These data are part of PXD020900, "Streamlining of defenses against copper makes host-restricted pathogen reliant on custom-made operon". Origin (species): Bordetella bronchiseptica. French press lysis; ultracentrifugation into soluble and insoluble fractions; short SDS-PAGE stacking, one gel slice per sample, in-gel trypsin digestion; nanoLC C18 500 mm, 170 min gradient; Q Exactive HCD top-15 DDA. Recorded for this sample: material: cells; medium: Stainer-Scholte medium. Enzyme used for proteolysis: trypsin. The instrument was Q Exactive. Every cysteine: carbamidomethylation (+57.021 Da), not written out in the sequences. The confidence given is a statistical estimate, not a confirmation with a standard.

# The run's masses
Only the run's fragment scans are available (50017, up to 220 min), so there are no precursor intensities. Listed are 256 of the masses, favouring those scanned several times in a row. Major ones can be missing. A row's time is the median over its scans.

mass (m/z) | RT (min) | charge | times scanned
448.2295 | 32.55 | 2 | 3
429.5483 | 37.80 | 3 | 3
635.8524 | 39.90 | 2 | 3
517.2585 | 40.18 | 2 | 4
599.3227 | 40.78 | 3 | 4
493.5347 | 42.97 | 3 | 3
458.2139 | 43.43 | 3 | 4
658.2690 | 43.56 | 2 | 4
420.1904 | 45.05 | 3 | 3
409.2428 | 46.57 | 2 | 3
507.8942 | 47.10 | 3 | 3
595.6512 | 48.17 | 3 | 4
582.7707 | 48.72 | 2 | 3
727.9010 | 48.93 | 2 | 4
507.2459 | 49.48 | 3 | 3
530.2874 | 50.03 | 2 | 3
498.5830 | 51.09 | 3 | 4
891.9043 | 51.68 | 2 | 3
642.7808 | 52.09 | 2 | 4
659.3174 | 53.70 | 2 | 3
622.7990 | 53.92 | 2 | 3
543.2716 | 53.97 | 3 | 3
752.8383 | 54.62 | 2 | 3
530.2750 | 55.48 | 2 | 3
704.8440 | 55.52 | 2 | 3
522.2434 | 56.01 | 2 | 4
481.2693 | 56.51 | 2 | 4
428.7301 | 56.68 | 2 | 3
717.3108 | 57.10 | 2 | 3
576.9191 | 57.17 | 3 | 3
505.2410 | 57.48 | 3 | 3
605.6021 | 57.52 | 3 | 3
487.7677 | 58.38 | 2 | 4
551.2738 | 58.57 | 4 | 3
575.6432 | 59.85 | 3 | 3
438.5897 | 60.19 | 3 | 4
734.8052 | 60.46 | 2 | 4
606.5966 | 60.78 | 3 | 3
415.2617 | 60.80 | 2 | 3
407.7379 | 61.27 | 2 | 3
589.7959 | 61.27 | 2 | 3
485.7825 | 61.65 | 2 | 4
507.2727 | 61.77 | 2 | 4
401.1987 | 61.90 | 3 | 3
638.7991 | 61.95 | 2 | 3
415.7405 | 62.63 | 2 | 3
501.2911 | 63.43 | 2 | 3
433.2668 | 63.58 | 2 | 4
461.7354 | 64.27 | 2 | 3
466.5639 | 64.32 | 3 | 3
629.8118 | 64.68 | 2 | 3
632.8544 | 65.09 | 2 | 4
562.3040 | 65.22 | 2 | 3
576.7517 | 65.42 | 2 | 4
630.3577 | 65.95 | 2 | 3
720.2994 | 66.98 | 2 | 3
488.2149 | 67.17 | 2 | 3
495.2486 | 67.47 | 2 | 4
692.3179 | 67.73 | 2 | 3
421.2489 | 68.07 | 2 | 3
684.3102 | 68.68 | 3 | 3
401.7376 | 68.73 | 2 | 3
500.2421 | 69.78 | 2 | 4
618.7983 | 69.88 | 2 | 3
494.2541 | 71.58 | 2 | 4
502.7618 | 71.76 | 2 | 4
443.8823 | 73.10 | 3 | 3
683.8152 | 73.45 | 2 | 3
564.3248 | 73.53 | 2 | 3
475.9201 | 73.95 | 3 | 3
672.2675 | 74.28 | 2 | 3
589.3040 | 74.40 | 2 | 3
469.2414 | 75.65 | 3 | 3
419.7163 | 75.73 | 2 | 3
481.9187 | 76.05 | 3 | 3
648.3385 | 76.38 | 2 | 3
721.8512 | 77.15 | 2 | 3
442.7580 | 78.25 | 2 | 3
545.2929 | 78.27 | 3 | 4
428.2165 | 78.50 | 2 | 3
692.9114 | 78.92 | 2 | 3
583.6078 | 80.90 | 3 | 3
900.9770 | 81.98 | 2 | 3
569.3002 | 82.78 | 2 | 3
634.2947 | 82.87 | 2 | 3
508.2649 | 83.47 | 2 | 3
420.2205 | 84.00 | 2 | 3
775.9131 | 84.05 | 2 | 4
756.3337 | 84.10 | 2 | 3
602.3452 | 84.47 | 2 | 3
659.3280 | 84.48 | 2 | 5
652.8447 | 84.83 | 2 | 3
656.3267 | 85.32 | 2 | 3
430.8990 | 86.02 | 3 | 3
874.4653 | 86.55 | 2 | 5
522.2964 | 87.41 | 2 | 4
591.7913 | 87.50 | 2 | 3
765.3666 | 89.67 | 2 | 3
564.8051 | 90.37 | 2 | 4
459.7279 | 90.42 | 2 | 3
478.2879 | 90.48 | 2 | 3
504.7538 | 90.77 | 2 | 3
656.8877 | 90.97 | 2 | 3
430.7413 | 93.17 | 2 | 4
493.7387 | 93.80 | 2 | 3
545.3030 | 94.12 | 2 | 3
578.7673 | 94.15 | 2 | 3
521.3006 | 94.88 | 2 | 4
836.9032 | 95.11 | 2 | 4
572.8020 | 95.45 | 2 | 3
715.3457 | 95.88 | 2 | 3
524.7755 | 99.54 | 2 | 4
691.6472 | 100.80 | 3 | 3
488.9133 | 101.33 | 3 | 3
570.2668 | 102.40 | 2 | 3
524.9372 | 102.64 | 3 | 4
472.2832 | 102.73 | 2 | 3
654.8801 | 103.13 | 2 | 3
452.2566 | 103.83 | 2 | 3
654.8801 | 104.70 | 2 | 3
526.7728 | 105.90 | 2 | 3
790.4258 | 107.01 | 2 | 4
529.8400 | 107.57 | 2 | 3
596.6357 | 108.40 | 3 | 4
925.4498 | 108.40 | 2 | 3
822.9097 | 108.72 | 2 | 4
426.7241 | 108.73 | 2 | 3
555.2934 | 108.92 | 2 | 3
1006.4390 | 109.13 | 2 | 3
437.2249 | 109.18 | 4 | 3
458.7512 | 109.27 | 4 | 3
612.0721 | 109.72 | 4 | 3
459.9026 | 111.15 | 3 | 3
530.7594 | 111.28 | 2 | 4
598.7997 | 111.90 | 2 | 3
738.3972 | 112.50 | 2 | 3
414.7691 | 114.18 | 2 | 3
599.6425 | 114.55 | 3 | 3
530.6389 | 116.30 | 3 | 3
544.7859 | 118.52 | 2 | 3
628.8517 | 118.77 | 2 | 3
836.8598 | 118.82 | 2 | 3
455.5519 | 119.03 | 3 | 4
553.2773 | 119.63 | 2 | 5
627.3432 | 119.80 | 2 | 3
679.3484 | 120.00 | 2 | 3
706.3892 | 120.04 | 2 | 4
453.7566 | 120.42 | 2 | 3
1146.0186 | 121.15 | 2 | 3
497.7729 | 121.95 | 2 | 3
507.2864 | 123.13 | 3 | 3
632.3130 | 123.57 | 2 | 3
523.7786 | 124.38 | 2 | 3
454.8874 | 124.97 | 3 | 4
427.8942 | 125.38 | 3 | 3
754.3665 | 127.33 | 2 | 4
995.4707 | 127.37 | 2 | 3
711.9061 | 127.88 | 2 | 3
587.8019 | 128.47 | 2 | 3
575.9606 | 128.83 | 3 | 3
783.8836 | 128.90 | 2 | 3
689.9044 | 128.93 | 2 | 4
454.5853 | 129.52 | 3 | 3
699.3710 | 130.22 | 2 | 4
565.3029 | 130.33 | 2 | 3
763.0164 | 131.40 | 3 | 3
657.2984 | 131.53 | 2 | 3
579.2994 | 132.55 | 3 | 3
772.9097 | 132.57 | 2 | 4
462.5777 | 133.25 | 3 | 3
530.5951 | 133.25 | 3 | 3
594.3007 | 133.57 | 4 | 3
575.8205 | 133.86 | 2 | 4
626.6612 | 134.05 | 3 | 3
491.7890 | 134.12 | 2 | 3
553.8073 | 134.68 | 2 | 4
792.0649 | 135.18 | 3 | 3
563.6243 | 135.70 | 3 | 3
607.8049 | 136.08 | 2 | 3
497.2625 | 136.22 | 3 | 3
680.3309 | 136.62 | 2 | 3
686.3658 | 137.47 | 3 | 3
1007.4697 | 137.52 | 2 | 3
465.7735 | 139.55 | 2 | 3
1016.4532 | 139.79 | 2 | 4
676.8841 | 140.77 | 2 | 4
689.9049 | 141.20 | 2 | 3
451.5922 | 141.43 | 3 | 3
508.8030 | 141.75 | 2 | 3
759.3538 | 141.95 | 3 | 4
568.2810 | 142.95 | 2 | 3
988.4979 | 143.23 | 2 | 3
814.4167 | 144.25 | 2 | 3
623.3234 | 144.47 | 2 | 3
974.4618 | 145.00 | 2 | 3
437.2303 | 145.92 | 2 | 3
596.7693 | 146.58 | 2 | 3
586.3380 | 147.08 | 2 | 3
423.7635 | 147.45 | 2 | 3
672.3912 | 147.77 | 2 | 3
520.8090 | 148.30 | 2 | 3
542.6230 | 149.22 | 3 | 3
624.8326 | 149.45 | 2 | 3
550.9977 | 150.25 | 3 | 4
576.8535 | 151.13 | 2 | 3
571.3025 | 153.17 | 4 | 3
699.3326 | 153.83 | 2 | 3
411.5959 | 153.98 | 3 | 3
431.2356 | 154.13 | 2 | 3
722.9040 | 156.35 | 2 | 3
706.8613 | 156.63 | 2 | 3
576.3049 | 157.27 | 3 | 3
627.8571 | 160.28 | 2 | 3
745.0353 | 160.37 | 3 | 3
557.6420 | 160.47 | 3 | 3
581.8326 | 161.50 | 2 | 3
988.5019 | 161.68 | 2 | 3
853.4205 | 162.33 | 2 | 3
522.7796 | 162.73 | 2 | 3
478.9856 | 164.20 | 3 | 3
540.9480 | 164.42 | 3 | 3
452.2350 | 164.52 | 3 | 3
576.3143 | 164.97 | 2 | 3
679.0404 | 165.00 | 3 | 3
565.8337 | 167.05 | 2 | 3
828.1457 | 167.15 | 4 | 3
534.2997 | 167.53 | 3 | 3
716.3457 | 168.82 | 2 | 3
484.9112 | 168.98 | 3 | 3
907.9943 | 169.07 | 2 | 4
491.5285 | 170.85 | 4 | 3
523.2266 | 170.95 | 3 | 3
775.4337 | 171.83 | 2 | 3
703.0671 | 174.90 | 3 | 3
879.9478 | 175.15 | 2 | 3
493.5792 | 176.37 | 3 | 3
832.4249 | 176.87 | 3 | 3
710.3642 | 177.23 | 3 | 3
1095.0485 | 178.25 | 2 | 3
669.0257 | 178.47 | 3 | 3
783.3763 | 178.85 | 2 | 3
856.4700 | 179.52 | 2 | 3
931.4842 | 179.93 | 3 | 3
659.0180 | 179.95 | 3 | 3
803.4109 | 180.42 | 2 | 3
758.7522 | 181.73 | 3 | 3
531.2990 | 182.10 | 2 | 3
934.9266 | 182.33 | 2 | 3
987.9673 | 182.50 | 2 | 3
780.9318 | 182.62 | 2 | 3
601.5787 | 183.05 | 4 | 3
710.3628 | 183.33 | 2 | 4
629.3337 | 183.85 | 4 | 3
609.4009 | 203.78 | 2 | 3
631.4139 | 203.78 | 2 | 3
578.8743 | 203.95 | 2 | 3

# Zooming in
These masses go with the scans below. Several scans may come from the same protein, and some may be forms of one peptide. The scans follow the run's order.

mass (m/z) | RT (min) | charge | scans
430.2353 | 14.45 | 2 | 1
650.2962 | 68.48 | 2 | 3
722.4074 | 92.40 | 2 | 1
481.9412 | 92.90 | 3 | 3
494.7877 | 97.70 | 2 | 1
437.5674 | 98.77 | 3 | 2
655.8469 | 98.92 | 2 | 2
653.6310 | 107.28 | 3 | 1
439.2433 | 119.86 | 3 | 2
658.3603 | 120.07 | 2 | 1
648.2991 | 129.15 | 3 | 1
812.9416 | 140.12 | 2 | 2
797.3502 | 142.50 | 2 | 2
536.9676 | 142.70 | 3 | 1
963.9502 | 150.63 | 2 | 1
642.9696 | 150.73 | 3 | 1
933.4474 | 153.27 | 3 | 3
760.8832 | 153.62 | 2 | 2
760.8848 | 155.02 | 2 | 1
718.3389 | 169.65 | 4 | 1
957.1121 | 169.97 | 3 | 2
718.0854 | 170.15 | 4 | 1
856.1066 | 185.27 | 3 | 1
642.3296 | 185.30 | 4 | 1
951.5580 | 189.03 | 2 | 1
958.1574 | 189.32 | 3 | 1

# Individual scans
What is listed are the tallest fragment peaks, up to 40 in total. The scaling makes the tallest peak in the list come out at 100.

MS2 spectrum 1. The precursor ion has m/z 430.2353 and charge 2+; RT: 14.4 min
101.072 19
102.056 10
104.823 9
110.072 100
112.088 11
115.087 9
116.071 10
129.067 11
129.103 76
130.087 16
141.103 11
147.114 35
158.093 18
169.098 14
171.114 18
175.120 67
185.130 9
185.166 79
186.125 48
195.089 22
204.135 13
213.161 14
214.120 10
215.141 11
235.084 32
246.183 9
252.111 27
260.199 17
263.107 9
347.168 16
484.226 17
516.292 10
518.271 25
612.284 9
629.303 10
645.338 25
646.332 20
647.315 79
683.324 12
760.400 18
Peak identities: 101.072 is imm(Q), 102.056 is imm(E), 112.088 is imm(R-NH3), 158.093 is y1-NH3, 175.120 is y1, 185.166 is a2, 213.161 is b2, 518.271 is y4, 629.303 is y5-H2O, 647.315 is y5, 760.400 is y6
Peptide: VIENTQR
Confidence: 0.95
Source protein: Polysaccharide biosynthesis protein (wbpO, A0A0H3LRF9)

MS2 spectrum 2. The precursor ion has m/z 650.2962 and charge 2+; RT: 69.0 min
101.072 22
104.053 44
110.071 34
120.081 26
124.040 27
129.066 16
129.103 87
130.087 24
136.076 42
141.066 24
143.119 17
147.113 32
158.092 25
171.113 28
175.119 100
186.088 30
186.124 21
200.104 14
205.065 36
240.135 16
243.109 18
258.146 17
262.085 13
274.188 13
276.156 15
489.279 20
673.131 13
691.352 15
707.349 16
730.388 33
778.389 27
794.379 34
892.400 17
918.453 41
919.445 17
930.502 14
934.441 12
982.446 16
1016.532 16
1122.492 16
Peak identities: none
Peptide: unassigned

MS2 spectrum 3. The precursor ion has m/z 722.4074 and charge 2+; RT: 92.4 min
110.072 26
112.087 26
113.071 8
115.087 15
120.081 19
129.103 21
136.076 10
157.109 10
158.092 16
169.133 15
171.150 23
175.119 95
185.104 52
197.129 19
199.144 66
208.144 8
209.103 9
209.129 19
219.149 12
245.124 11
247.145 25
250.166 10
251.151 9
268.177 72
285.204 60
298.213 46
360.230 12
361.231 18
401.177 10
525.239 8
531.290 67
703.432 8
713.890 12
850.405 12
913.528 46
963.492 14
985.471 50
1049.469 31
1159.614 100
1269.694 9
Peak identities: 112.087 is imm(R-NH3), 120.081 is imm(F), 157.109 is y1-H2O, 158.092 is y1-NH3, 169.133 is internal PV-CO, 175.119 is y1, 197.129 is internal PV, 268.177 is b2-NH3, 285.204 is b2, 401.177 is y3-NH3, 531.290 is y4, 713.890 is precursor-NH3++, 850.405 is y7, 913.528 is b8, 963.492 is y8, 1159.614 is y10, 1269.694 is b11
Peptide: KRPVIGFDINER
Confidence: 0.90
Source protein: Polysaccharide biosynthesis protein (wbpO, A0A0H3LRF9)

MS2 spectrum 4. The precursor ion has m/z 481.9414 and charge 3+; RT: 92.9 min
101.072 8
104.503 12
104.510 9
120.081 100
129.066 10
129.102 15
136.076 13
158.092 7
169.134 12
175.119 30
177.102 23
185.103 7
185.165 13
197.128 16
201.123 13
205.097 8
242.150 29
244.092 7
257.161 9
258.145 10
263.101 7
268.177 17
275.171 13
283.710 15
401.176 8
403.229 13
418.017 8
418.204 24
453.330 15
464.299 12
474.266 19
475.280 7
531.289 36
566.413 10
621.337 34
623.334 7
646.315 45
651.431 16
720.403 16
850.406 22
The same neutral mass as scan 3, in a different charge state. The peaks in common include scan 3's y1, y4 and y7.
Peak identities: 120.081 is imm(F), 158.092 is y1-NH3, 169.134 is internal PV-CO, 175.119 is y1, 177.102 is internal GF-CO, 197.128 is internal PV, 205.097 is internal GF, 244.092 is internal NE, 263.101 is internal FD, 268.177 is b2-NH3, 401.176 is y3-NH3, 418.204 is y3, 464.299 is b4-NH3, 531.289 is y4, 646.315 is y5, 651.431 is b6, 850.406 is y7
Peptide: KRPVIGFDINER
Confidence: 0.99
Source protein: Polysaccharide biosynthesis protein (wbpO, A0A0H3LRF9)

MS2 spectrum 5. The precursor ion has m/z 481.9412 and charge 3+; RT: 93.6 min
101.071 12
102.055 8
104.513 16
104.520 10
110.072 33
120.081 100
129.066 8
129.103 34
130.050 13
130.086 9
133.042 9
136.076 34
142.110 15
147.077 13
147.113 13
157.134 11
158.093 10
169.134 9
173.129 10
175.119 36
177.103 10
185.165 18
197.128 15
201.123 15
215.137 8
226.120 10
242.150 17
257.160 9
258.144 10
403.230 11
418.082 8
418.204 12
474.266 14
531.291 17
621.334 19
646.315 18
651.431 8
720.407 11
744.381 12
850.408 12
The same precursor as scan 4. Shared peaks include scan 4's b6, y1, y3, y4, y5 and y7.
Peak identities: 102.055 is imm(E), 120.081 is imm(F), 158.093 is y1-NH3, 175.119 is y1, 418.204 is y3, 531.291 is y4, 646.315 is y5, 651.431 is b6, 850.408 is y7
Peptide: KRPVIGFDINER
Confidence: 0.99
Source protein: Polysaccharide biosynthesis protein (wbpO, A0A0H3LRF9)

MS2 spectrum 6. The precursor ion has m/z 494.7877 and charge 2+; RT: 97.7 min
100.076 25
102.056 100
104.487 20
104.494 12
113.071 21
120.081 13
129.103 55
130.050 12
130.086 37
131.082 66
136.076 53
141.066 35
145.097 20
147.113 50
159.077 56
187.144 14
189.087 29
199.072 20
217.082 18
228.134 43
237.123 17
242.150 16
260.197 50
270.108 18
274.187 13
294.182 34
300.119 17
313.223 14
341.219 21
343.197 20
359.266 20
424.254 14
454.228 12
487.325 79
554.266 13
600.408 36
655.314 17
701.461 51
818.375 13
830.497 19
Peak identities: 102.056 is imm(E), 129.103 is y1-H2O, 130.086 is y1-NH3, 131.082 is a2, 141.066 is b2-H2O, 147.113 is y1, 159.077 is b2, 189.087 is internal SE-CO, 199.072 is internal SE-H2O, 217.082 is internal SE, 228.134 is internal GAV, 242.150 is internal IGA, 260.197 is y2, 270.108 is b3-H2O, 341.219 is internal IGAV, 343.197 is internal TIGA, 359.266 is y3, 487.325 is y5, 600.408 is y6, 701.461 is y7, 830.497 is y8
Peptide: ASETIGAVLK
Confidence: 0.99
Source protein: Polysaccharide biosynthesis protein (wbpO, A0A0H3LRF9)

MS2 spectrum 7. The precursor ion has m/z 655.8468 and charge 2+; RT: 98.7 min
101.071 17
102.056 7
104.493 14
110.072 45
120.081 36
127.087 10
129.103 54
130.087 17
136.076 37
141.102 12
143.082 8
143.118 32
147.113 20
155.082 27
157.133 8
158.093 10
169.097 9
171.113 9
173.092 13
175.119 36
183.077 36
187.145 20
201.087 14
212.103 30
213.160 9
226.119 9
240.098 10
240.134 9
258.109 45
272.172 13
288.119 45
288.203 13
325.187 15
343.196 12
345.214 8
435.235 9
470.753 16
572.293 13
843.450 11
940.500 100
Peak identities: 102.056 is a1, 110.072 is imm(H), 136.076 is imm(Y), 143.118 is internal GI-CO, 158.093 is y1-NH3, 171.113 is internal GI, 173.092 is a2, 175.119 is y1, 183.077 is b2-H2O, 201.087 is b2, 240.098 is b3-H2O, 258.109 is b3, 272.172 is y2, 435.235 is y3, 470.753 is y8++, 572.293 is y4, 843.450 is y7, 940.500 is y8
Peptide: EAGIPTAVHYPR
Confidence: 0.99
Source protein: DegT/DnrJ/EryC1/StrS aminotransferase family protein (L490_5011, A0ABR4RGA7)

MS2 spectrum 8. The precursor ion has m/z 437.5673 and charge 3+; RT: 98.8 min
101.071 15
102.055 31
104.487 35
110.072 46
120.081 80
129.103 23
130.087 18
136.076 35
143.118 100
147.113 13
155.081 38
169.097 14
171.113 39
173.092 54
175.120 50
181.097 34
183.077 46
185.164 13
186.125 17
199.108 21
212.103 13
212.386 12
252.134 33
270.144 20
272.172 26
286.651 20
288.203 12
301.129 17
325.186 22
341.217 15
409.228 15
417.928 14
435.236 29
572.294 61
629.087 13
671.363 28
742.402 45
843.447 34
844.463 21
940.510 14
The same neutral mass as scan 7, in a different charge state and at about the same time. The peaks in common include scan 7's y1, y2, y3, y4, y7 and y8.
Peak identities: 102.055 is a1, 110.072 is imm(H), 136.076 is imm(Y), 143.118 is internal GI-CO, 171.113 is internal GI, 173.092 is a2, 175.120 is y1, 181.097 is internal PT-H2O, 183.077 is b2-H2O, 199.108 is internal PT, 252.134 is internal PTA-H2O, 270.144 is internal PTA, 272.172 is y2, 286.651 is y4++, 301.129 is internal HY, 435.236 is y3, 572.294 is y4, 671.363 is y5, 742.402 is y6, 843.447 is y7, 940.510 is y8
Peptide: EAGIPTAVHYPR
Confidence: 0.99
Source protein: DegT/DnrJ/EryC1/StrS aminotransferase family protein (L490_5011, A0ABR4RGA7)

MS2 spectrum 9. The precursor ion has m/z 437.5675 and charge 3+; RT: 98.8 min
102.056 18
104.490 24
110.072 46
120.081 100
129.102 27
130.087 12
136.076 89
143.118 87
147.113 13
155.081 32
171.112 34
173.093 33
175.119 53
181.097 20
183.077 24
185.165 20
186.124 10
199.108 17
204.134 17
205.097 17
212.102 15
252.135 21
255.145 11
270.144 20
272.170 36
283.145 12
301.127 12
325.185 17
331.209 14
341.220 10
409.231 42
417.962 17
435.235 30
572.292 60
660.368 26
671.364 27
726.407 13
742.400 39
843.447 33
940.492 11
The same precursor as scan 8 and at about the same time. The peaks in common include that scan's y1, y2, y3, y4, y5, y6, y7 and y8.
Peak identities: 102.056 is a1, 110.072 is imm(H), 136.076 is imm(Y), 143.118 is internal GI-CO, 171.112 is internal GI, 173.093 is a2, 175.119 is y1, 181.097 is internal PT-H2O, 183.077 is b2-H2O, 199.108 is internal PT, 252.135 is internal PTA-H2O, 255.145 is y2-NH3, 270.144 is internal PTA, 272.170 is y2, 301.127 is internal HY, 435.235 is y3, 572.292 is y4, 671.364 is y5, 742.400 is y6, 843.447 is y7, 940.492 is y8
Peptide: EAGIPTAVHYPR
Confidence: 0.99
Source protein: DegT/DnrJ/EryC1/StrS aminotransferase family protein (L490_5011, A0ABR4RGA7)

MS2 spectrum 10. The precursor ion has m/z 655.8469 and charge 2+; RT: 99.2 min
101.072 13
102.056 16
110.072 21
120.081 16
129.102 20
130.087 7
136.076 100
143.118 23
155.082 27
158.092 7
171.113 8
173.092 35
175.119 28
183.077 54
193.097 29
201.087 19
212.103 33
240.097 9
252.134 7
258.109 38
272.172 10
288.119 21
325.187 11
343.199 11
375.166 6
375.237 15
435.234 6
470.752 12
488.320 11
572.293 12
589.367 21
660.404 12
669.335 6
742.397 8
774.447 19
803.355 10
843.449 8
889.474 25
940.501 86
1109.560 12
Same precursor as scan 7. Recurring here: that scan's b3, y1, y2, y3, y4, y7, y8 and y8++.
Peak identities: 102.056 is a1, 110.072 is imm(H), 136.076 is imm(Y), 143.118 is internal GI-CO, 158.092 is y1-NH3, 171.113 is internal GI, 173.092 is a2, 175.119 is y1, 183.077 is b2-H2O, 201.087 is b2, 240.097 is b3-H2O, 258.109 is b3, 272.172 is y2, 435.234 is y3, 470.752 is y8++, 572.293 is y4, 669.335 is internal PTAVHY, 742.397 is y6, 843.449 is y7, 940.501 is y8
Peptide: EAGIPTAVHYPR
Confidence: 0.99
Source protein: DegT/DnrJ/EryC1/StrS aminotransferase family protein (L490_5011, A0ABR4RGA7)

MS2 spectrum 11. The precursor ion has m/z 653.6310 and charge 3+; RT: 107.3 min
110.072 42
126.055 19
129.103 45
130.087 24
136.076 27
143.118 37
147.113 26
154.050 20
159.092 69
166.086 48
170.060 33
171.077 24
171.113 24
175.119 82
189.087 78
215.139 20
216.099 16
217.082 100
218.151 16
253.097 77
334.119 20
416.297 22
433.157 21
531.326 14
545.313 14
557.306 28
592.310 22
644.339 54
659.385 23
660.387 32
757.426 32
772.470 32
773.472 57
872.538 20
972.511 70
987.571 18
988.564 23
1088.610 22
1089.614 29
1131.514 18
Peak identities: 110.072 is imm(H), 129.103 is y1-H2O, 130.087 is y1-NH3, 147.113 is y1, 1131.514 is y10
Peptide: VM(ox)SLPM(ox)HPDLDEATQDK
Confidence: 0.60
Source protein: DegT/DnrJ/EryC1/StrS aminotransferase family protein (L490_5011, A0ABR4RGA7), if the peptide is right
Looks chimeric with: SETDVLQDLKR/2 at m/z 652.35, with 175.119 is y1, 217.082 is b2, 416.297 is y3, 433.157 is b4, 531.326 is y4, 659.385 is y5, 772.470 is y6

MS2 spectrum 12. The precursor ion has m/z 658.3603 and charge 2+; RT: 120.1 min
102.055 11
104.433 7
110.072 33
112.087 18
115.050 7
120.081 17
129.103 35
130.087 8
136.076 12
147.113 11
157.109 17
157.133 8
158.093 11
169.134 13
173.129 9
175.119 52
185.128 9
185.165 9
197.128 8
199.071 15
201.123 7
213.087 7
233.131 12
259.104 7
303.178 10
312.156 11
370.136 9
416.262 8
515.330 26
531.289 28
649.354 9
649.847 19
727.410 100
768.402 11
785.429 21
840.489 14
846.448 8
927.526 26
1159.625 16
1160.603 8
Against scan 3, this peptide measures about 128.09 Da lighter. Recurring here: that scan's y1, y4 and y10. Shifted by that mass: that scan's b8 to 785.429 (b7 here).
Peak identities: 102.055 is imm(E), 112.087 is imm(R-NH3), 120.081 is imm(F), 157.109 is y1-H2O, 158.093 is y1-NH3, 175.119 is y1, 531.289 is y4, 649.354 is precursor-H2O++, 649.847 is precursor-NH3++, 768.402 is b7-NH3, 785.429 is b7, 1159.625 is y10
Peptide: RPVIGFDINER
Confidence: 0.90
Source protein: Polysaccharide biosynthesis protein (wbpO, A0A0H3LRF9)
Looks chimeric with: GGGSESLPDVIQR/2 at m/z 657.84, with 115.050 is b2, 259.104 is b4, 303.178 is y2, 416.262 is y3, 515.330 is y4, 727.410 is y6, 840.489 is y7, 927.526 is y8

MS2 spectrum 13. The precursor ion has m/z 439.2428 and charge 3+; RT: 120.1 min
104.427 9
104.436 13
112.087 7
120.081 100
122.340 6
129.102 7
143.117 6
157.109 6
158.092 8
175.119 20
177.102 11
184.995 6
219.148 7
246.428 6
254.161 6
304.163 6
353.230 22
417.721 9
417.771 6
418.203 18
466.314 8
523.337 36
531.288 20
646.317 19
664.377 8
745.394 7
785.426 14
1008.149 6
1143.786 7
Same neutral mass as scan 12, in a different charge state and at about the same time. The peaks in common include that scan's b7, y1 and y4.
Peak identities: 112.087 is imm(R-NH3), 120.081 is imm(F), 157.109 is y1-H2O, 158.092 is y1-NH3, 175.119 is y1, 254.161 is b2, 304.163 is y2, 353.230 is b3, 418.203 is y3, 466.314 is b4, 523.337 is b5, 531.288 is y4, 646.317 is y5, 785.426 is b7
Peptide: RPVIGFDINER
Confidence: 0.99
Source protein: Polysaccharide biosynthesis protein (wbpO, A0A0H3LRF9)

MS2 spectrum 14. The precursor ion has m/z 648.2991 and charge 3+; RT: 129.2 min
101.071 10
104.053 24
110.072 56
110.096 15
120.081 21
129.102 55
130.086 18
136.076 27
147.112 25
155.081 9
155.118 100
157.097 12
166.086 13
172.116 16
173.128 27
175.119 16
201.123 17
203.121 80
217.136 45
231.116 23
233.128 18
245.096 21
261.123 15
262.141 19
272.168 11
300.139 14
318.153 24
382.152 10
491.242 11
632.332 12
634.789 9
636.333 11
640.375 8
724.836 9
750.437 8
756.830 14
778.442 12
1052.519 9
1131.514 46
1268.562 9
Peak identities: 101.071 is imm(Q), 104.053 is imm(M), 110.072 is imm(H), 129.102 is y1-H2O, 130.086 is y1-NH3, 147.112 is y1, 173.128 is internal SL-CO, 201.123 is internal SL, 203.121 is a2, 231.116 is b2, 245.096 is internal PM(ox), 262.141 is y2, 300.139 is b3-H2O, 318.153 is b3, 382.152 is internal PM(ox)H, 491.242 is y4, 634.789 is y11++, 724.836 is y13-CH4SO++, 756.830 is y13++, 1131.514 is y10, 1268.562 is y11
Peptide: VMSLPM(ox)HPDLDEATQDK
Confidence: 0.99
Source protein: DegT/DnrJ/EryC1/StrS aminotransferase family protein (L490_5011, A0ABR4RGA7)

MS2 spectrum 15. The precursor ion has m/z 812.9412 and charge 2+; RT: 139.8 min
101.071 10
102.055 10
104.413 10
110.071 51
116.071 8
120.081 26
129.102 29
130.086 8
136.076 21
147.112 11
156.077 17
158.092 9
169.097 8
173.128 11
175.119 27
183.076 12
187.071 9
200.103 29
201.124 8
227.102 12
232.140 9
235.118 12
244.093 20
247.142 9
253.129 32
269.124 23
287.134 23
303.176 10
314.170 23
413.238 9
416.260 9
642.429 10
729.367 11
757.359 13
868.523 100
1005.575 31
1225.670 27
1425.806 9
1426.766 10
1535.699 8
Peak identities: 101.071 is imm(Q), 102.055 is imm(E), 110.071 is imm(H), 136.076 is imm(Y), 158.092 is y1-NH3, 173.128 is internal SI-CO, 175.119 is y1, 183.076 is b2-NH3, 200.103 is b2, 201.124 is internal SI, 227.102 is internal PE, 232.140 is y2, 235.118 is internal HP, 269.124 is b3-H2O, 287.134 is b3, 303.176 is y3, 416.260 is y4, 642.429 is y6, 729.367 is a7, 757.359 is b7, 868.523 is y8, 1005.575 is y9, 1225.670 is y11
Peptide: AQSIGYHPEIILAGR
Confidence: 0.99
Source protein: Polysaccharide biosynthesis protein (wbpO, A0A0H3LRF9)

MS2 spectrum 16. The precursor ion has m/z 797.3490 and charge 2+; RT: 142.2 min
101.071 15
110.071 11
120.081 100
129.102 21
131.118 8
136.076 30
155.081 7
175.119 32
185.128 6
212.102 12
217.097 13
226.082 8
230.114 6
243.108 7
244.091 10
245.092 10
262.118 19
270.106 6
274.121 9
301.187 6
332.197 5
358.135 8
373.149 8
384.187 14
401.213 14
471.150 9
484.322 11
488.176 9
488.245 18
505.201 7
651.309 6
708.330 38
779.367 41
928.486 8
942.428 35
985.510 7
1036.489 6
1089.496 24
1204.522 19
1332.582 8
Peak identities: 101.071 is imm(Q), 120.081 is imm(F), 136.076 is imm(Y), 175.119 is y1, 243.108 is internal NQ, 244.091 is internal QD, 245.092 is b2-NH3, 262.118 is b2, 358.135 is internal NQD, 373.149 is b3-NH3, 384.187 is y3-NH3, 401.213 is y3, 488.176 is b4-NH3, 488.245 is y4, 505.201 is b4, 651.309 is y5, 708.330 is y6, 779.367 is y7, 942.428 is y8, 1089.496 is y9, 1204.522 is y10, 1332.582 is y11
Peptide: FNQDFYAGYSPER
Confidence: 0.99
Source protein: Polysaccharide biosynthesis protein (wbpO, A0A0H3LRF9)

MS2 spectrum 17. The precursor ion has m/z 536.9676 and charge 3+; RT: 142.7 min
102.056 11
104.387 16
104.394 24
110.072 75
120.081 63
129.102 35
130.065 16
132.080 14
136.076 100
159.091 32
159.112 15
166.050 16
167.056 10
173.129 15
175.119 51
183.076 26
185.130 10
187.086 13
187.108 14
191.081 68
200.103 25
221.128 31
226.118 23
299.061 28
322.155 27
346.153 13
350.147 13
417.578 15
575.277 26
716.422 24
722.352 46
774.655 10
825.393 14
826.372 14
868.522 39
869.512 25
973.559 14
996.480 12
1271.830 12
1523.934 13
Peak identities: 102.056 is imm(E), 110.072 is imm(H), 136.076 is imm(Y), 175.119 is y1, 183.076 is b2-NH3, 200.103 is b2, 868.522 is y8
Peptide: AQAIGYHPEIILAGR
Confidence: 0.60
Source protein: a variant or close relative of Polysaccharide biosynthesis protein (wbpO, A0A0H3LRF9), if the peptide is right

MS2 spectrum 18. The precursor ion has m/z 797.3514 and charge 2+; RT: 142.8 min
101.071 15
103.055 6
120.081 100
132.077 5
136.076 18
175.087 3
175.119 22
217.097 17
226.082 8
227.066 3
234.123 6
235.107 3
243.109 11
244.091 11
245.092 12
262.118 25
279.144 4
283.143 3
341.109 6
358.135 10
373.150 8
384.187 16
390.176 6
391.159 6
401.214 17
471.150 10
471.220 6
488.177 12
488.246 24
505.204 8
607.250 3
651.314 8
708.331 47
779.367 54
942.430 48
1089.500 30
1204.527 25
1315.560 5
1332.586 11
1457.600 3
Same precursor as scan 16. Recurring here: scan 16's y4, y5, y6, y7, y8, y9, y10 and y11.
Peak identities: 101.071 is imm(Q), 120.081 is imm(F), 136.076 is imm(Y), 175.119 is y1, 234.123 is a2, 235.107 is internal YA, 243.109 is internal NQ, 244.091 is internal QD, 245.092 is b2-NH3, 262.118 is b2, 358.135 is internal NQD, 373.150 is b3-NH3, 384.187 is y3-NH3, 390.176 is b3, 391.159 is internal QDF, 401.214 is y3, 471.220 is y4-NH3, 488.177 is b4-NH3, 488.246 is y4, 505.204 is b4, 651.314 is y5, 708.331 is y6, 779.367 is y7, 942.430 is y8, 1089.500 is y9, 1204.527 is y10, 1315.560 is y11-NH3, 1332.586 is y11
Peptide: FNQDFYAGYSPER
Confidence: 0.99
Source protein: Polysaccharide biosynthesis protein (wbpO, A0A0H3LRF9)

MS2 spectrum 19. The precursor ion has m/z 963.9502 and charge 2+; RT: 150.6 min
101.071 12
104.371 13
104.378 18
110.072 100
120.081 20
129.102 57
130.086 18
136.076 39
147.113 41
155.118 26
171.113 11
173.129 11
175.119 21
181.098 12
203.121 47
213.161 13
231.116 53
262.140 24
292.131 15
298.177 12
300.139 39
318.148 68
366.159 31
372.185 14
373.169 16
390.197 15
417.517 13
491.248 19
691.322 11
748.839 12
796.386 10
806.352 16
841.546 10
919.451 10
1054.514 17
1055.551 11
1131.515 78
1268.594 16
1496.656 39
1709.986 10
Compared with scan 14, this peptide measures about 15.99 Da lighter. Recurring here: scan 14's b2, b3, y1, y2, y4 and y10. Shifted by that mass, divided by the ion's charge: scan 14's y13++ to 748.839.
Peak identities: 101.071 is imm(Q), 110.072 is imm(H), 129.102 is y1-H2O, 130.086 is y1-NH3, 147.113 is y1, 203.121 is a2, 231.116 is b2, 262.140 is y2, 298.177 is internal SLP, 300.139 is b3-H2O, 318.148 is b3, 366.159 is internal PMH, 372.185 is y3-H2O, 373.169 is y3-NH3, 390.197 is y3, 491.248 is y4, 691.322 is y6, 748.839 is y13++, 796.386 is b7, 806.352 is y7, 1131.515 is y10, 1496.656 is y13
Peptide: VMSLPMHPDLDEATQDK
Confidence: 0.99
Source protein: DegT/DnrJ/EryC1/StrS aminotransferase family protein (L490_5011, A0ABR4RGA7)

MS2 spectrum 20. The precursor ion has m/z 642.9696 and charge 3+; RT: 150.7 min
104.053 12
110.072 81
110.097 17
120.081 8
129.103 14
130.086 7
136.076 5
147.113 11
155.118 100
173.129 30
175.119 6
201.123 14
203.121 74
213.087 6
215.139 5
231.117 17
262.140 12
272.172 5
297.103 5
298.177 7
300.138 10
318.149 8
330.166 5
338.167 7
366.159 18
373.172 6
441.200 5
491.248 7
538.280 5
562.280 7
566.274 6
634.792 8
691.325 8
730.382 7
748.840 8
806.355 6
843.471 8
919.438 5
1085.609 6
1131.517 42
Same neutral mass as scan 19, in a different charge state and at about the same time. Shared peaks include scan 19's b3, y1, y2, y4, y6, y7, y10 and y13++.
Peak identities: 104.053 is imm(M), 110.072 is imm(H), 129.103 is y1-H2O, 130.086 is y1-NH3, 147.113 is y1, 173.129 is internal SL-CO, 201.123 is internal SL, 203.121 is a2, 213.087 is internal PD, 231.117 is b2, 262.140 is y2, 298.177 is internal SLP, 300.138 is b3-H2O, 318.149 is b3, 366.159 is internal PMH, 373.172 is y3-NH3, 441.200 is internal PDLD, 491.248 is y4, 562.280 is y5, 634.792 is y11++, 691.325 is y6, 748.840 is y13++, 806.355 is y7, 919.438 is y8, 1131.517 is y10
Peptide: VMSLPMHPDLDEATQDK
Confidence: 0.99
Source protein: DegT/DnrJ/EryC1/StrS aminotransferase family protein (L490_5011, A0ABR4RGA7)

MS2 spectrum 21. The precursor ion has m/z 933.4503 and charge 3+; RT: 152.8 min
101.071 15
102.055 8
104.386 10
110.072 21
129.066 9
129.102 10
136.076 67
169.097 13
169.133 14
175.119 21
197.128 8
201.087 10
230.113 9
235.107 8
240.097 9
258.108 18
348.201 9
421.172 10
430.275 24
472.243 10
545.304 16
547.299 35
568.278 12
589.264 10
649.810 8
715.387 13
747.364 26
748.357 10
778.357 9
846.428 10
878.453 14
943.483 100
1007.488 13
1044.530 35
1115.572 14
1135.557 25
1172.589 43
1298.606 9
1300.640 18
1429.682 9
Peak identities: 101.071 is imm(Q), 102.055 is imm(E), 110.072 is imm(H), 129.066 is internal GA, 136.076 is imm(Y), 169.097 is internal PA, 169.133 is internal PV-CO, 175.119 is y1, 197.128 is internal PV, 201.087 is internal AE, 230.113 is internal GAT, 235.107 is internal AY, 240.097 is internal EQ-H2O, 258.108 is internal EQ, 348.201 is b3, 421.172 is internal YEQ, 430.275 is y4, 472.243 is y9++, 545.304 is y5, 547.299 is b5, 568.278 is b10++, 589.264 is internal PAYEQ, 649.810 is b11++, 715.387 is b7, 747.364 is y7, 778.357 is b14++, 846.428 is y8, 878.453 is b8, 943.483 is y9, 1007.488 is b9, 1044.530 is y10, 1115.572 is y11, 1135.557 is b10, 1172.589 is y12, 1298.606 is b11, 1300.640 is y14, 1429.682 is y15
Peptide: PIHAQPAYEQYAEGAGATPVSDDLAAR
Confidence: 0.99
Source protein: DegT/DnrJ/EryC1/StrS aminotransferase family protein (L490_5011, A0ABR4RGA7)

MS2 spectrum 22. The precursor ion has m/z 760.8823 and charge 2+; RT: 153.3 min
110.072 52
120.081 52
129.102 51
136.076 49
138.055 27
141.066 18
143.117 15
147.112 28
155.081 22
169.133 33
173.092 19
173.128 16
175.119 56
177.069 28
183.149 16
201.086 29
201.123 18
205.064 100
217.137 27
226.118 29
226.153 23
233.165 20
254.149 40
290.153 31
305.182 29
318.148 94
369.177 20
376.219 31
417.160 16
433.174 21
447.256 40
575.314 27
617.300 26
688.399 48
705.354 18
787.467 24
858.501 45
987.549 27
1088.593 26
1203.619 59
Peak identities: 129.102 is y1-H2O, 141.066 is b2-CH4SO, 147.112 is y1, 173.092 is internal EA-CO, 177.069 is a2, 201.086 is internal EA, 205.064 is b2, 254.149 is b3-CH4SO, 290.153 is a3, 305.182 is y3, 318.148 is b3, 369.177 is b4-CH4SO, 376.219 is y4, 417.160 is internal DTEA, 433.174 is b4, 447.256 is y5, 575.314 is y6, 688.399 is y7, 787.467 is y8, 858.501 is y9, 987.549 is y10, 1088.593 is y11, 1203.619 is y12
Peptide: M(ox)GIDTEAVLQAAGTK
Confidence: 0.99
Source protein: Polysaccharide biosynthesis protein (wbpO, A0A0H3LRF9)

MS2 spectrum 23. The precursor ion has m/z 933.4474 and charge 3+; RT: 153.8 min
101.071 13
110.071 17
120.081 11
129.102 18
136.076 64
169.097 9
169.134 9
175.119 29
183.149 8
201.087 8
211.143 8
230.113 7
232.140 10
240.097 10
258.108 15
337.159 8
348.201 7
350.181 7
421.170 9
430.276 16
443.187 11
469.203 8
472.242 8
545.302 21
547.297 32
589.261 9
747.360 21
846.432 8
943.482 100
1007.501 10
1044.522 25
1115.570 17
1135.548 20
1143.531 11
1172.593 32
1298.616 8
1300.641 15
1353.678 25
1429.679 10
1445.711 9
Same precursor as scan 21. Shared peaks include scan 21's y8, y9, y9++, y10, y11, y12, y14 and y15.
Peak identities: 101.071 is imm(Q), 110.071 is imm(H), 136.076 is imm(Y), 169.097 is internal PA, 175.119 is y1, 183.149 is a2, 201.087 is internal AE, 211.143 is b2, 230.113 is internal GAT, 240.097 is internal EQ-H2O, 258.108 is internal EQ, 337.159 is internal HAQ, 348.201 is b3, 421.170 is internal YEQ, 430.276 is y4, 472.242 is y9++, 545.302 is y5, 547.297 is b5, 589.261 is internal PAYEQ, 747.360 is y7, 846.432 is y8, 943.482 is y9, 1007.501 is b9, 1044.522 is y10, 1115.570 is y11, 1135.548 is b10, 1172.593 is y12, 1298.616 is b11, 1300.641 is y14, 1429.679 is y15
Peptide: PIHAQPAYEQYAEGAGATPVSDDLAAR
Confidence: 0.99
Source protein: DegT/DnrJ/EryC1/StrS aminotransferase family protein (L490_5011, A0ABR4RGA7)

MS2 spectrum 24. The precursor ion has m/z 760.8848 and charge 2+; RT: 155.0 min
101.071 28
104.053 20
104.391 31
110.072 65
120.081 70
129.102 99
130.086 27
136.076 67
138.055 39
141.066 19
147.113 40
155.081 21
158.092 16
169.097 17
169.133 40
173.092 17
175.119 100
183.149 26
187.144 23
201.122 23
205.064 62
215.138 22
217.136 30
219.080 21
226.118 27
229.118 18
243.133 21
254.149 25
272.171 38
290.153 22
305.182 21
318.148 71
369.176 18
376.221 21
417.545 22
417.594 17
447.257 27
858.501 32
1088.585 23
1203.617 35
The same precursor as scan 22, but 2 min later. Recurring here: that scan's b3, y1, y3, y4, y5, y9, y11 and y12.
Peak identities: 101.071 is imm(Q), 104.053 is imm(M), 129.102 is y1-H2O, 130.086 is y1-NH3, 141.066 is b2-CH4SO, 147.113 is y1, 205.064 is b2, 254.149 is b3-CH4SO, 290.153 is a3, 305.182 is y3, 318.148 is b3, 369.176 is b4-CH4SO, 376.221 is y4, 447.257 is y5, 858.501 is y9, 1088.585 is y11, 1203.617 is y12
Peptide: M(ox)GIDTEAVLQAAGTK
Confidence: 0.99
Source protein: Polysaccharide biosynthesis protein (wbpO, A0A0H3LRF9)

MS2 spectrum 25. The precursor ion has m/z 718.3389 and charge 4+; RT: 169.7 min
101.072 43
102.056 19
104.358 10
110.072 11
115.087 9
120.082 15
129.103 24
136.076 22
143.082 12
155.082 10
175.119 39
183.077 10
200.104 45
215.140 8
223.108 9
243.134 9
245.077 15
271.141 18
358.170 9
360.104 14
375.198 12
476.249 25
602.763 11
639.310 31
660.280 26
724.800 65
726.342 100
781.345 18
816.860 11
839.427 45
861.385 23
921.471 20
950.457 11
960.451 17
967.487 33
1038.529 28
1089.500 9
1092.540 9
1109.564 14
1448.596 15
Peak identities: 101.072 is a2, 102.056 is imm(E), 110.072 is imm(H), 115.087 is internal AA-CO, 136.076 is imm(Y), 143.082 is internal AA, 175.119 is y1, 200.104 is internal AQ, 215.140 is internal TL, 243.134 is internal LE, 245.077 is internal ED, 271.141 is internal AQA, 358.170 is y3-NH3, 360.104 is internal EDD, 375.198 is y3, 476.249 is y4, 602.763 is b11++, 639.310 is y5, 660.280 is b12++, 724.800 is b13++, 726.342 is y6, 781.345 is b14++, 816.860 is b15++, 839.427 is y7, 861.385 is b8, 950.457 is y8-NH3, 960.451 is b9, 967.487 is y8, 1038.529 is y9, 1089.500 is b10, 1092.540 is y10-NH3, 1109.564 is y10, 1448.596 is b13
Peptide: AGHDHTLEVEDDELAQAAQLSYTAER at M+1
Confidence: 0.98
Source protein: Polysaccharide biosynthesis protein (wbpO, A0A0H3LRF9)

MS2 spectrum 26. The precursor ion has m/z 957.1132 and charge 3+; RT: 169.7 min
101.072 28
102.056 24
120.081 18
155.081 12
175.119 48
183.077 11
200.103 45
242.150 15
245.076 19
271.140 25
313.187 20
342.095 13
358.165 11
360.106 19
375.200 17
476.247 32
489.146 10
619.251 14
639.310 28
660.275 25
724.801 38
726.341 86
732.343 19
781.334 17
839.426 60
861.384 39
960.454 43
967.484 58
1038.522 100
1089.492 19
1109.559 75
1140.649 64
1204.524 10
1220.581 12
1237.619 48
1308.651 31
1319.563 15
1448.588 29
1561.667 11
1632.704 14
Peak identities: 101.072 is a2, 102.056 is imm(E), 175.119 is y1, 200.103 is internal AQ, 242.150 is internal QL, 245.076 is internal ED, 271.140 is internal AQA, 313.187 is internal LAQ, 342.095 is internal EDD-H2O, 360.106 is internal EDD, 375.200 is y3, 476.247 is y4, 489.146 is internal EDDE, 639.310 is y5, 660.275 is b12++, 724.801 is b13++, 726.341 is y6, 732.343 is b7, 781.334 is b14++, 839.426 is y7, 861.384 is b8, 960.454 is b9, 967.484 is y8, 1038.522 is y9, 1089.492 is b10, 1109.559 is y10, 1204.524 is b11, 1220.581 is y11-NH3, 1237.619 is y11, 1308.651 is y12, 1448.588 is b13, 1561.667 is b14, 1632.704 is b15
Peptide: AGHDHTLEVEDDELAQAAQLSYTAER
Confidence: 0.99
Source protein: Polysaccharide biosynthesis protein (wbpO, A0A0H3LRF9)

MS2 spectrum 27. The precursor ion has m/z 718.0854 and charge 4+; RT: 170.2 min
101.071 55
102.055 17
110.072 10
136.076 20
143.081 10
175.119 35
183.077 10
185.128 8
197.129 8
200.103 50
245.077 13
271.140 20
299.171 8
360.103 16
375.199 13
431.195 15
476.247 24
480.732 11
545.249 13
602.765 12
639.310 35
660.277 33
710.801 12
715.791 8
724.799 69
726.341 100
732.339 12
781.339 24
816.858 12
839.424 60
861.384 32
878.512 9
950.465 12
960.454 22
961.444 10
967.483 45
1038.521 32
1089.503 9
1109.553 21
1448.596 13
Same neutral mass as scan 26, at another charge and at about the same time. The peaks in common include scan 26's y3, y4, y5, y6, y7, y8, y9 and y10.
Peak identities: 101.071 is a2, 102.055 is imm(E), 110.072 is imm(H), 136.076 is imm(Y), 143.081 is internal AA, 175.119 is y1, 185.128 is internal LA, 200.103 is internal AQ, 245.077 is internal ED, 271.140 is internal AQA, 360.103 is internal EDD, 375.199 is y3, 431.195 is b8++, 476.247 is y4, 480.732 is b9++, 545.249 is b10++, 602.765 is b11++, 639.310 is y5, 660.277 is b12++, 715.791 is b13-H2O++, 724.799 is b13++, 726.341 is y6, 732.339 is b7, 781.339 is b14++, 816.858 is b15++, 839.424 is y7, 861.384 is b8, 950.465 is y8-NH3, 960.454 is b9, 967.483 is y8, 1038.521 is y9, 1089.503 is b10, 1109.553 is y10, 1448.596 is b13
Peptide: AGHDHTLEVEDDELAQAAQLSYTAER
Confidence: 0.99
Source protein: Polysaccharide biosynthesis protein (wbpO, A0A0H3LRF9)

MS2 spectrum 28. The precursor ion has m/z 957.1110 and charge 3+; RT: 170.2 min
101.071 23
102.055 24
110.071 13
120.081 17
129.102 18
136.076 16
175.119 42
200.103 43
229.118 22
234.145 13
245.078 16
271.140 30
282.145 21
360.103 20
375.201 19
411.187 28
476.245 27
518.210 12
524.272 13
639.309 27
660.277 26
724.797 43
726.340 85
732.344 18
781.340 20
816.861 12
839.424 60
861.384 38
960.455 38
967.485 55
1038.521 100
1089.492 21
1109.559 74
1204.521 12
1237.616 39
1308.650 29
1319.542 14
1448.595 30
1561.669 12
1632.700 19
Same neutral mass as scan 27, at another charge and at about the same time. Recurring here: scan 27's y3, y4, y5, y6, y7, y8, y9 and y10.
Peak identities: 101.071 is a2, 102.055 is imm(E), 110.071 is imm(H), 136.076 is imm(Y), 175.119 is y1, 200.103 is internal AQ, 229.118 is internal EV, 245.078 is internal ED, 271.140 is internal AQA, 360.103 is internal EDD, 375.201 is y3, 476.245 is y4, 518.210 is b5, 639.309 is y5, 660.277 is b12++, 724.797 is b13++, 726.340 is y6, 732.344 is b7, 781.340 is b14++, 816.861 is b15++, 839.424 is y7, 861.384 is b8, 960.455 is b9, 967.485 is y8, 1038.521 is y9, 1089.492 is b10, 1109.559 is y10, 1204.521 is b11, 1237.616 is y11, 1308.650 is y12, 1319.542 is b12, 1448.595 is b13, 1561.669 is b14, 1632.700 is b15
Peptide: AGHDHTLEVEDDELAQAAQLSYTAER
Confidence: 0.99
Source protein: Polysaccharide biosynthesis protein (wbpO, A0A0H3LRF9)

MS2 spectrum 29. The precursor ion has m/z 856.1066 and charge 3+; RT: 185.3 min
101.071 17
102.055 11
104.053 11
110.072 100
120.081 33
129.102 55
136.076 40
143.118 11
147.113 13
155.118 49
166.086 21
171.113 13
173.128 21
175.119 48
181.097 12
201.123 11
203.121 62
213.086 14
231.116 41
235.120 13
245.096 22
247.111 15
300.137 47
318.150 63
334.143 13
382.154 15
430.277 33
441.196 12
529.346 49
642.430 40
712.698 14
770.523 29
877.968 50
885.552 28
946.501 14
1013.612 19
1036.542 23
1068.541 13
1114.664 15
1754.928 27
Against scan 14, this peptide measures about 623.42 Da heavier. Recurring here: that scan's b2 and b3. Moved by the same mass, divided by the ion's charge: scan 14's y1 to 770.523 (y7 here), y2 to 885.552 (y8 here), y4 to 1114.664 (y10 here), y10 to 1754.928 (y16 here), y11++ to 946.501 (y17++ here).
Peak identities: 101.071 is imm(Q), 102.055 is imm(E), 104.053 is imm(M), 110.072 is imm(H), 143.118 is internal VA-CO, 171.113 is internal VA, 173.128 is internal SL-CO, 175.119 is y1, 201.123 is internal SL, 203.121 is a2, 213.086 is internal PD, 231.116 is b2, 235.120 is internal HP, 245.096 is internal PM(ox), 300.137 is b3-H2O, 318.150 is b3, 382.154 is internal PM(ox)H, 430.277 is y4, 441.196 is internal PDLD, 529.346 is y5, 642.430 is y6, 770.523 is y7, 877.968 is y16++, 885.552 is y8, 946.501 is y17++, 1013.612 is y9, 1036.542 is y19-CH4SO++, 1068.541 is y19++, 1114.664 is y10, 1754.928 is y16
Peptide: VMSLPM(ox)HPDLDEATQDKIVAALR
Confidence: 0.99
Source protein: DegT/DnrJ/EryC1/StrS aminotransferase family protein (L490_5011, A0ABR4RGA7)

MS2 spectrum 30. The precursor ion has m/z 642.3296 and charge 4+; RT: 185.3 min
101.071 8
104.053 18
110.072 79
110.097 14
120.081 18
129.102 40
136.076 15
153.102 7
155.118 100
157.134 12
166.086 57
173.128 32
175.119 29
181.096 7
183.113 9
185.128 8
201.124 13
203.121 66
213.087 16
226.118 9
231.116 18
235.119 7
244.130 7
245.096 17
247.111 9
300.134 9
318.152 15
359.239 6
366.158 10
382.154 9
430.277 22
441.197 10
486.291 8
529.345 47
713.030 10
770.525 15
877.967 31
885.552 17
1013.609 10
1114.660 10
The same neutral mass as scan 29, in a different charge state and at about the same time. Recurring here: scan 29's y1, y4, y5, y7, y8, y9, y10 and y16++.
Peak identities: 101.071 is imm(Q), 104.053 is imm(M), 110.072 is imm(H), 157.134 is internal AL-CO, 173.128 is internal SL-CO, 175.119 is y1, 183.113 is internal SL-H2O, 185.128 is internal AL, 201.124 is internal SL, 203.121 is a2, 213.087 is internal PD, 231.116 is b2, 235.119 is internal HP, 244.130 is internal DK, 245.096 is internal PM(ox), 300.134 is b3-H2O, 359.239 is y3, 382.154 is internal PM(ox)H, 430.277 is y4, 441.197 is internal PDLD, 529.345 is y5, 770.525 is y7, 877.967 is y16++, 885.552 is y8, 1013.609 is y9, 1114.660 is y10
Peptide: VMSLPM(ox)HPDLDEATQDKIVAALR
Confidence: 0.95
Source protein: DegT/DnrJ/EryC1/StrS aminotransferase family protein (L490_5011, A0ABR4RGA7)

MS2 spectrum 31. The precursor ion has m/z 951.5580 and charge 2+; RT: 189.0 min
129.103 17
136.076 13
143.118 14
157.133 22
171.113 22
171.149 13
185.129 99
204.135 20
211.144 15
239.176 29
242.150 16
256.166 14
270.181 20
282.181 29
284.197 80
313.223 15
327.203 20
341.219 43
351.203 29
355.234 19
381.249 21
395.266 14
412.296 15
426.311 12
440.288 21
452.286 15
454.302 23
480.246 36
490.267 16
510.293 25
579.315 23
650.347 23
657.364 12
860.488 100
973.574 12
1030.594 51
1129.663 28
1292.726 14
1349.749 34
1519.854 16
Peak identities: 129.103 is y1-H2O, 136.076 is imm(Y), 143.118 is internal AV-CO, 157.133 is a2, 171.113 is internal AV, 185.129 is b2, 204.135 is y2, 211.144 is internal LP, 256.166 is internal VVG, 270.181 is internal AVV, 282.181 is internal PLA, 284.197 is b3, 327.203 is internal AVVG, 351.203 is y3, 381.249 is internal GLPL, 395.266 is internal LPLA, 440.288 is b5, 480.246 is y4, 510.293 is internal PLAVE, 579.315 is y5, 650.347 is y6, 657.364 is internal PLAVEF, 860.488 is y8, 973.574 is y9, 1030.594 is y10, 1129.663 is y11, 1292.726 is y12, 1349.749 is y13, 1519.854 is y15
Peptide: LAVVGLGYVGLPLAVEFGK
Confidence: 0.99
Source protein: Polysaccharide biosynthesis protein (wbpO, A0A0H3LRF9)

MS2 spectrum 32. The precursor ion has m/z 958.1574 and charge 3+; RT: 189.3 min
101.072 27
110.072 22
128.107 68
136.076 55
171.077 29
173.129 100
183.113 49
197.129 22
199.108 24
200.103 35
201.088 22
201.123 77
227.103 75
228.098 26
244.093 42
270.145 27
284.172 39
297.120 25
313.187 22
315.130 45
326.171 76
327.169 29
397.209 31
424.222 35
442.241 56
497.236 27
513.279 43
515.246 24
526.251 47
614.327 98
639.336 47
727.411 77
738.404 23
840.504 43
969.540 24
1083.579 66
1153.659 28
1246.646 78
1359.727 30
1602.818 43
Peak identities: 101.072 is imm(Q), 110.072 is imm(H), 136.076 is imm(Y), 173.129 is a2, 183.113 is b2-H2O, 199.108 is internal TP, 201.088 is internal AE, 201.123 is b2, 227.103 is internal PE, 244.093 is internal DQ, 270.145 is b3-H2O, 284.172 is y2, 326.171 is internal PEV, 327.169 is b4-H2O, 397.209 is internal PEVA, 442.241 is y4, 513.279 is y5, 515.246 is b6-H2O, 526.251 is internal PEVAE, 614.327 is y6, 639.336 is internal PEVAEL, 727.411 is y7, 969.540 is y9, 1083.579 is y10, 1246.646 is y11, 1359.727 is y12, 1602.818 is y14
Peptide: VTSGSTPEVAELVDQLYNEIITAGTHK
Confidence: 0.90
Source protein: Polysaccharide biosynthesis protein (wbpO, A0A0H3LRF9)

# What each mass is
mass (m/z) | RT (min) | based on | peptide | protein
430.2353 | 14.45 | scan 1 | VIENTQR | wbpO
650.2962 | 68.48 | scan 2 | unlabelled | -
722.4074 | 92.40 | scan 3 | KRPVIGFDINER | wbpO
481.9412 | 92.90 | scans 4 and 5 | KRPVIGFDINER | wbpO
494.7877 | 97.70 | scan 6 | ASETIGAVLK | wbpO
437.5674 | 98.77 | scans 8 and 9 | EAGIPTAVHYPR | DegT/DnrJ/EryC1/StrS aminotransferase family protein (A0ABR4RGA7)
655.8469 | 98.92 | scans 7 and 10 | EAGIPTAVHYPR | DegT/DnrJ/EryC1/StrS aminotransferase family protein (A0ABR4RGA7)
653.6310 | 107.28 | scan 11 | VM(ox)SLPM(ox)HPDLDEATQDK (uncertain) | DegT/DnrJ/EryC1/StrS aminotransferase family protein (A0ABR4RGA7), if the peptide is right
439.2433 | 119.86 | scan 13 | RPVIGFDINER | wbpO
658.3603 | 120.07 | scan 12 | RPVIGFDINER | wbpO
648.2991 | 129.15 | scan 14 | VMSLPM(ox)HPDLDEATQDK | DegT/DnrJ/EryC1/StrS aminotransferase family protein (A0ABR4RGA7)
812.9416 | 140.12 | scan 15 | AQSIGYHPEIILAGR | wbpO
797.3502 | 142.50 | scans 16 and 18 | FNQDFYAGYSPER | wbpO
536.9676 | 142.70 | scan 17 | AQAIGYHPEIILAGR (uncertain) | a variant or close relative of wbpO, if the peptide is right
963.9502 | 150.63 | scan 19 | VMSLPMHPDLDEATQDK | DegT/DnrJ/EryC1/StrS aminotransferase family protein (A0ABR4RGA7)
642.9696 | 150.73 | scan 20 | VMSLPMHPDLDEATQDK | DegT/DnrJ/EryC1/StrS aminotransferase family protein (A0ABR4RGA7)
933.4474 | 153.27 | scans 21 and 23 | PIHAQPAYEQYAEGAGATPVSDDLAAR | DegT/DnrJ/EryC1/StrS aminotransferase family protein (A0ABR4RGA7)
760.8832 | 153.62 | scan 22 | M(ox)GIDTEAVLQAAGTK | wbpO
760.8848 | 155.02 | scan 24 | M(ox)GIDTEAVLQAAGTK | wbpO
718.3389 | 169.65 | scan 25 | AGHDHTLEVEDDELAQAAQLSYTAER at M+1 | wbpO
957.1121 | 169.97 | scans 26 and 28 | AGHDHTLEVEDDELAQAAQLSYTAER | wbpO
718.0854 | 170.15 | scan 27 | AGHDHTLEVEDDELAQAAQLSYTAER | wbpO
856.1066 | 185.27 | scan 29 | VMSLPM(ox)HPDLDEATQDKIVAALR | DegT/DnrJ/EryC1/StrS aminotransferase family protein (A0ABR4RGA7)
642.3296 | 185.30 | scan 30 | VMSLPM(ox)HPDLDEATQDKIVAALR | DegT/DnrJ/EryC1/StrS aminotransferase family protein (A0ABR4RGA7)
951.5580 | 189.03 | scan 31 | LAVVGLGYVGLPLAVEFGK | wbpO
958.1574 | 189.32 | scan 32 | VTSGSTPEVAELVDQLYNEIITAGTHK | wbpO

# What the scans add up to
- Scans 1, 3, 4, 5, 6, 12, 13, 15, 16, 18, 22, 24, 25, 26, 27, 28, 31 and 32: 10 peptides of Polysaccharide biosynthesis protein (wbpO, A0A0H3LRF9). These scans cover residues 41-71, 78-103, 134-143, 175-187, 203-229, 241-247, 264-278 and 305-319 of its 457 residues. Scan 17 may belong here too.
- Scans 7, 8, 9, 10, 14, 19, 20, 21, 23, 29 and 30: 4 peptides of DegT/DnrJ/EryC1/StrS aminotransferase family protein (L490_5011, A0ABR4RGA7). These scans cover residues 301-362 of its 366 residues. Scan 11 may belong here too.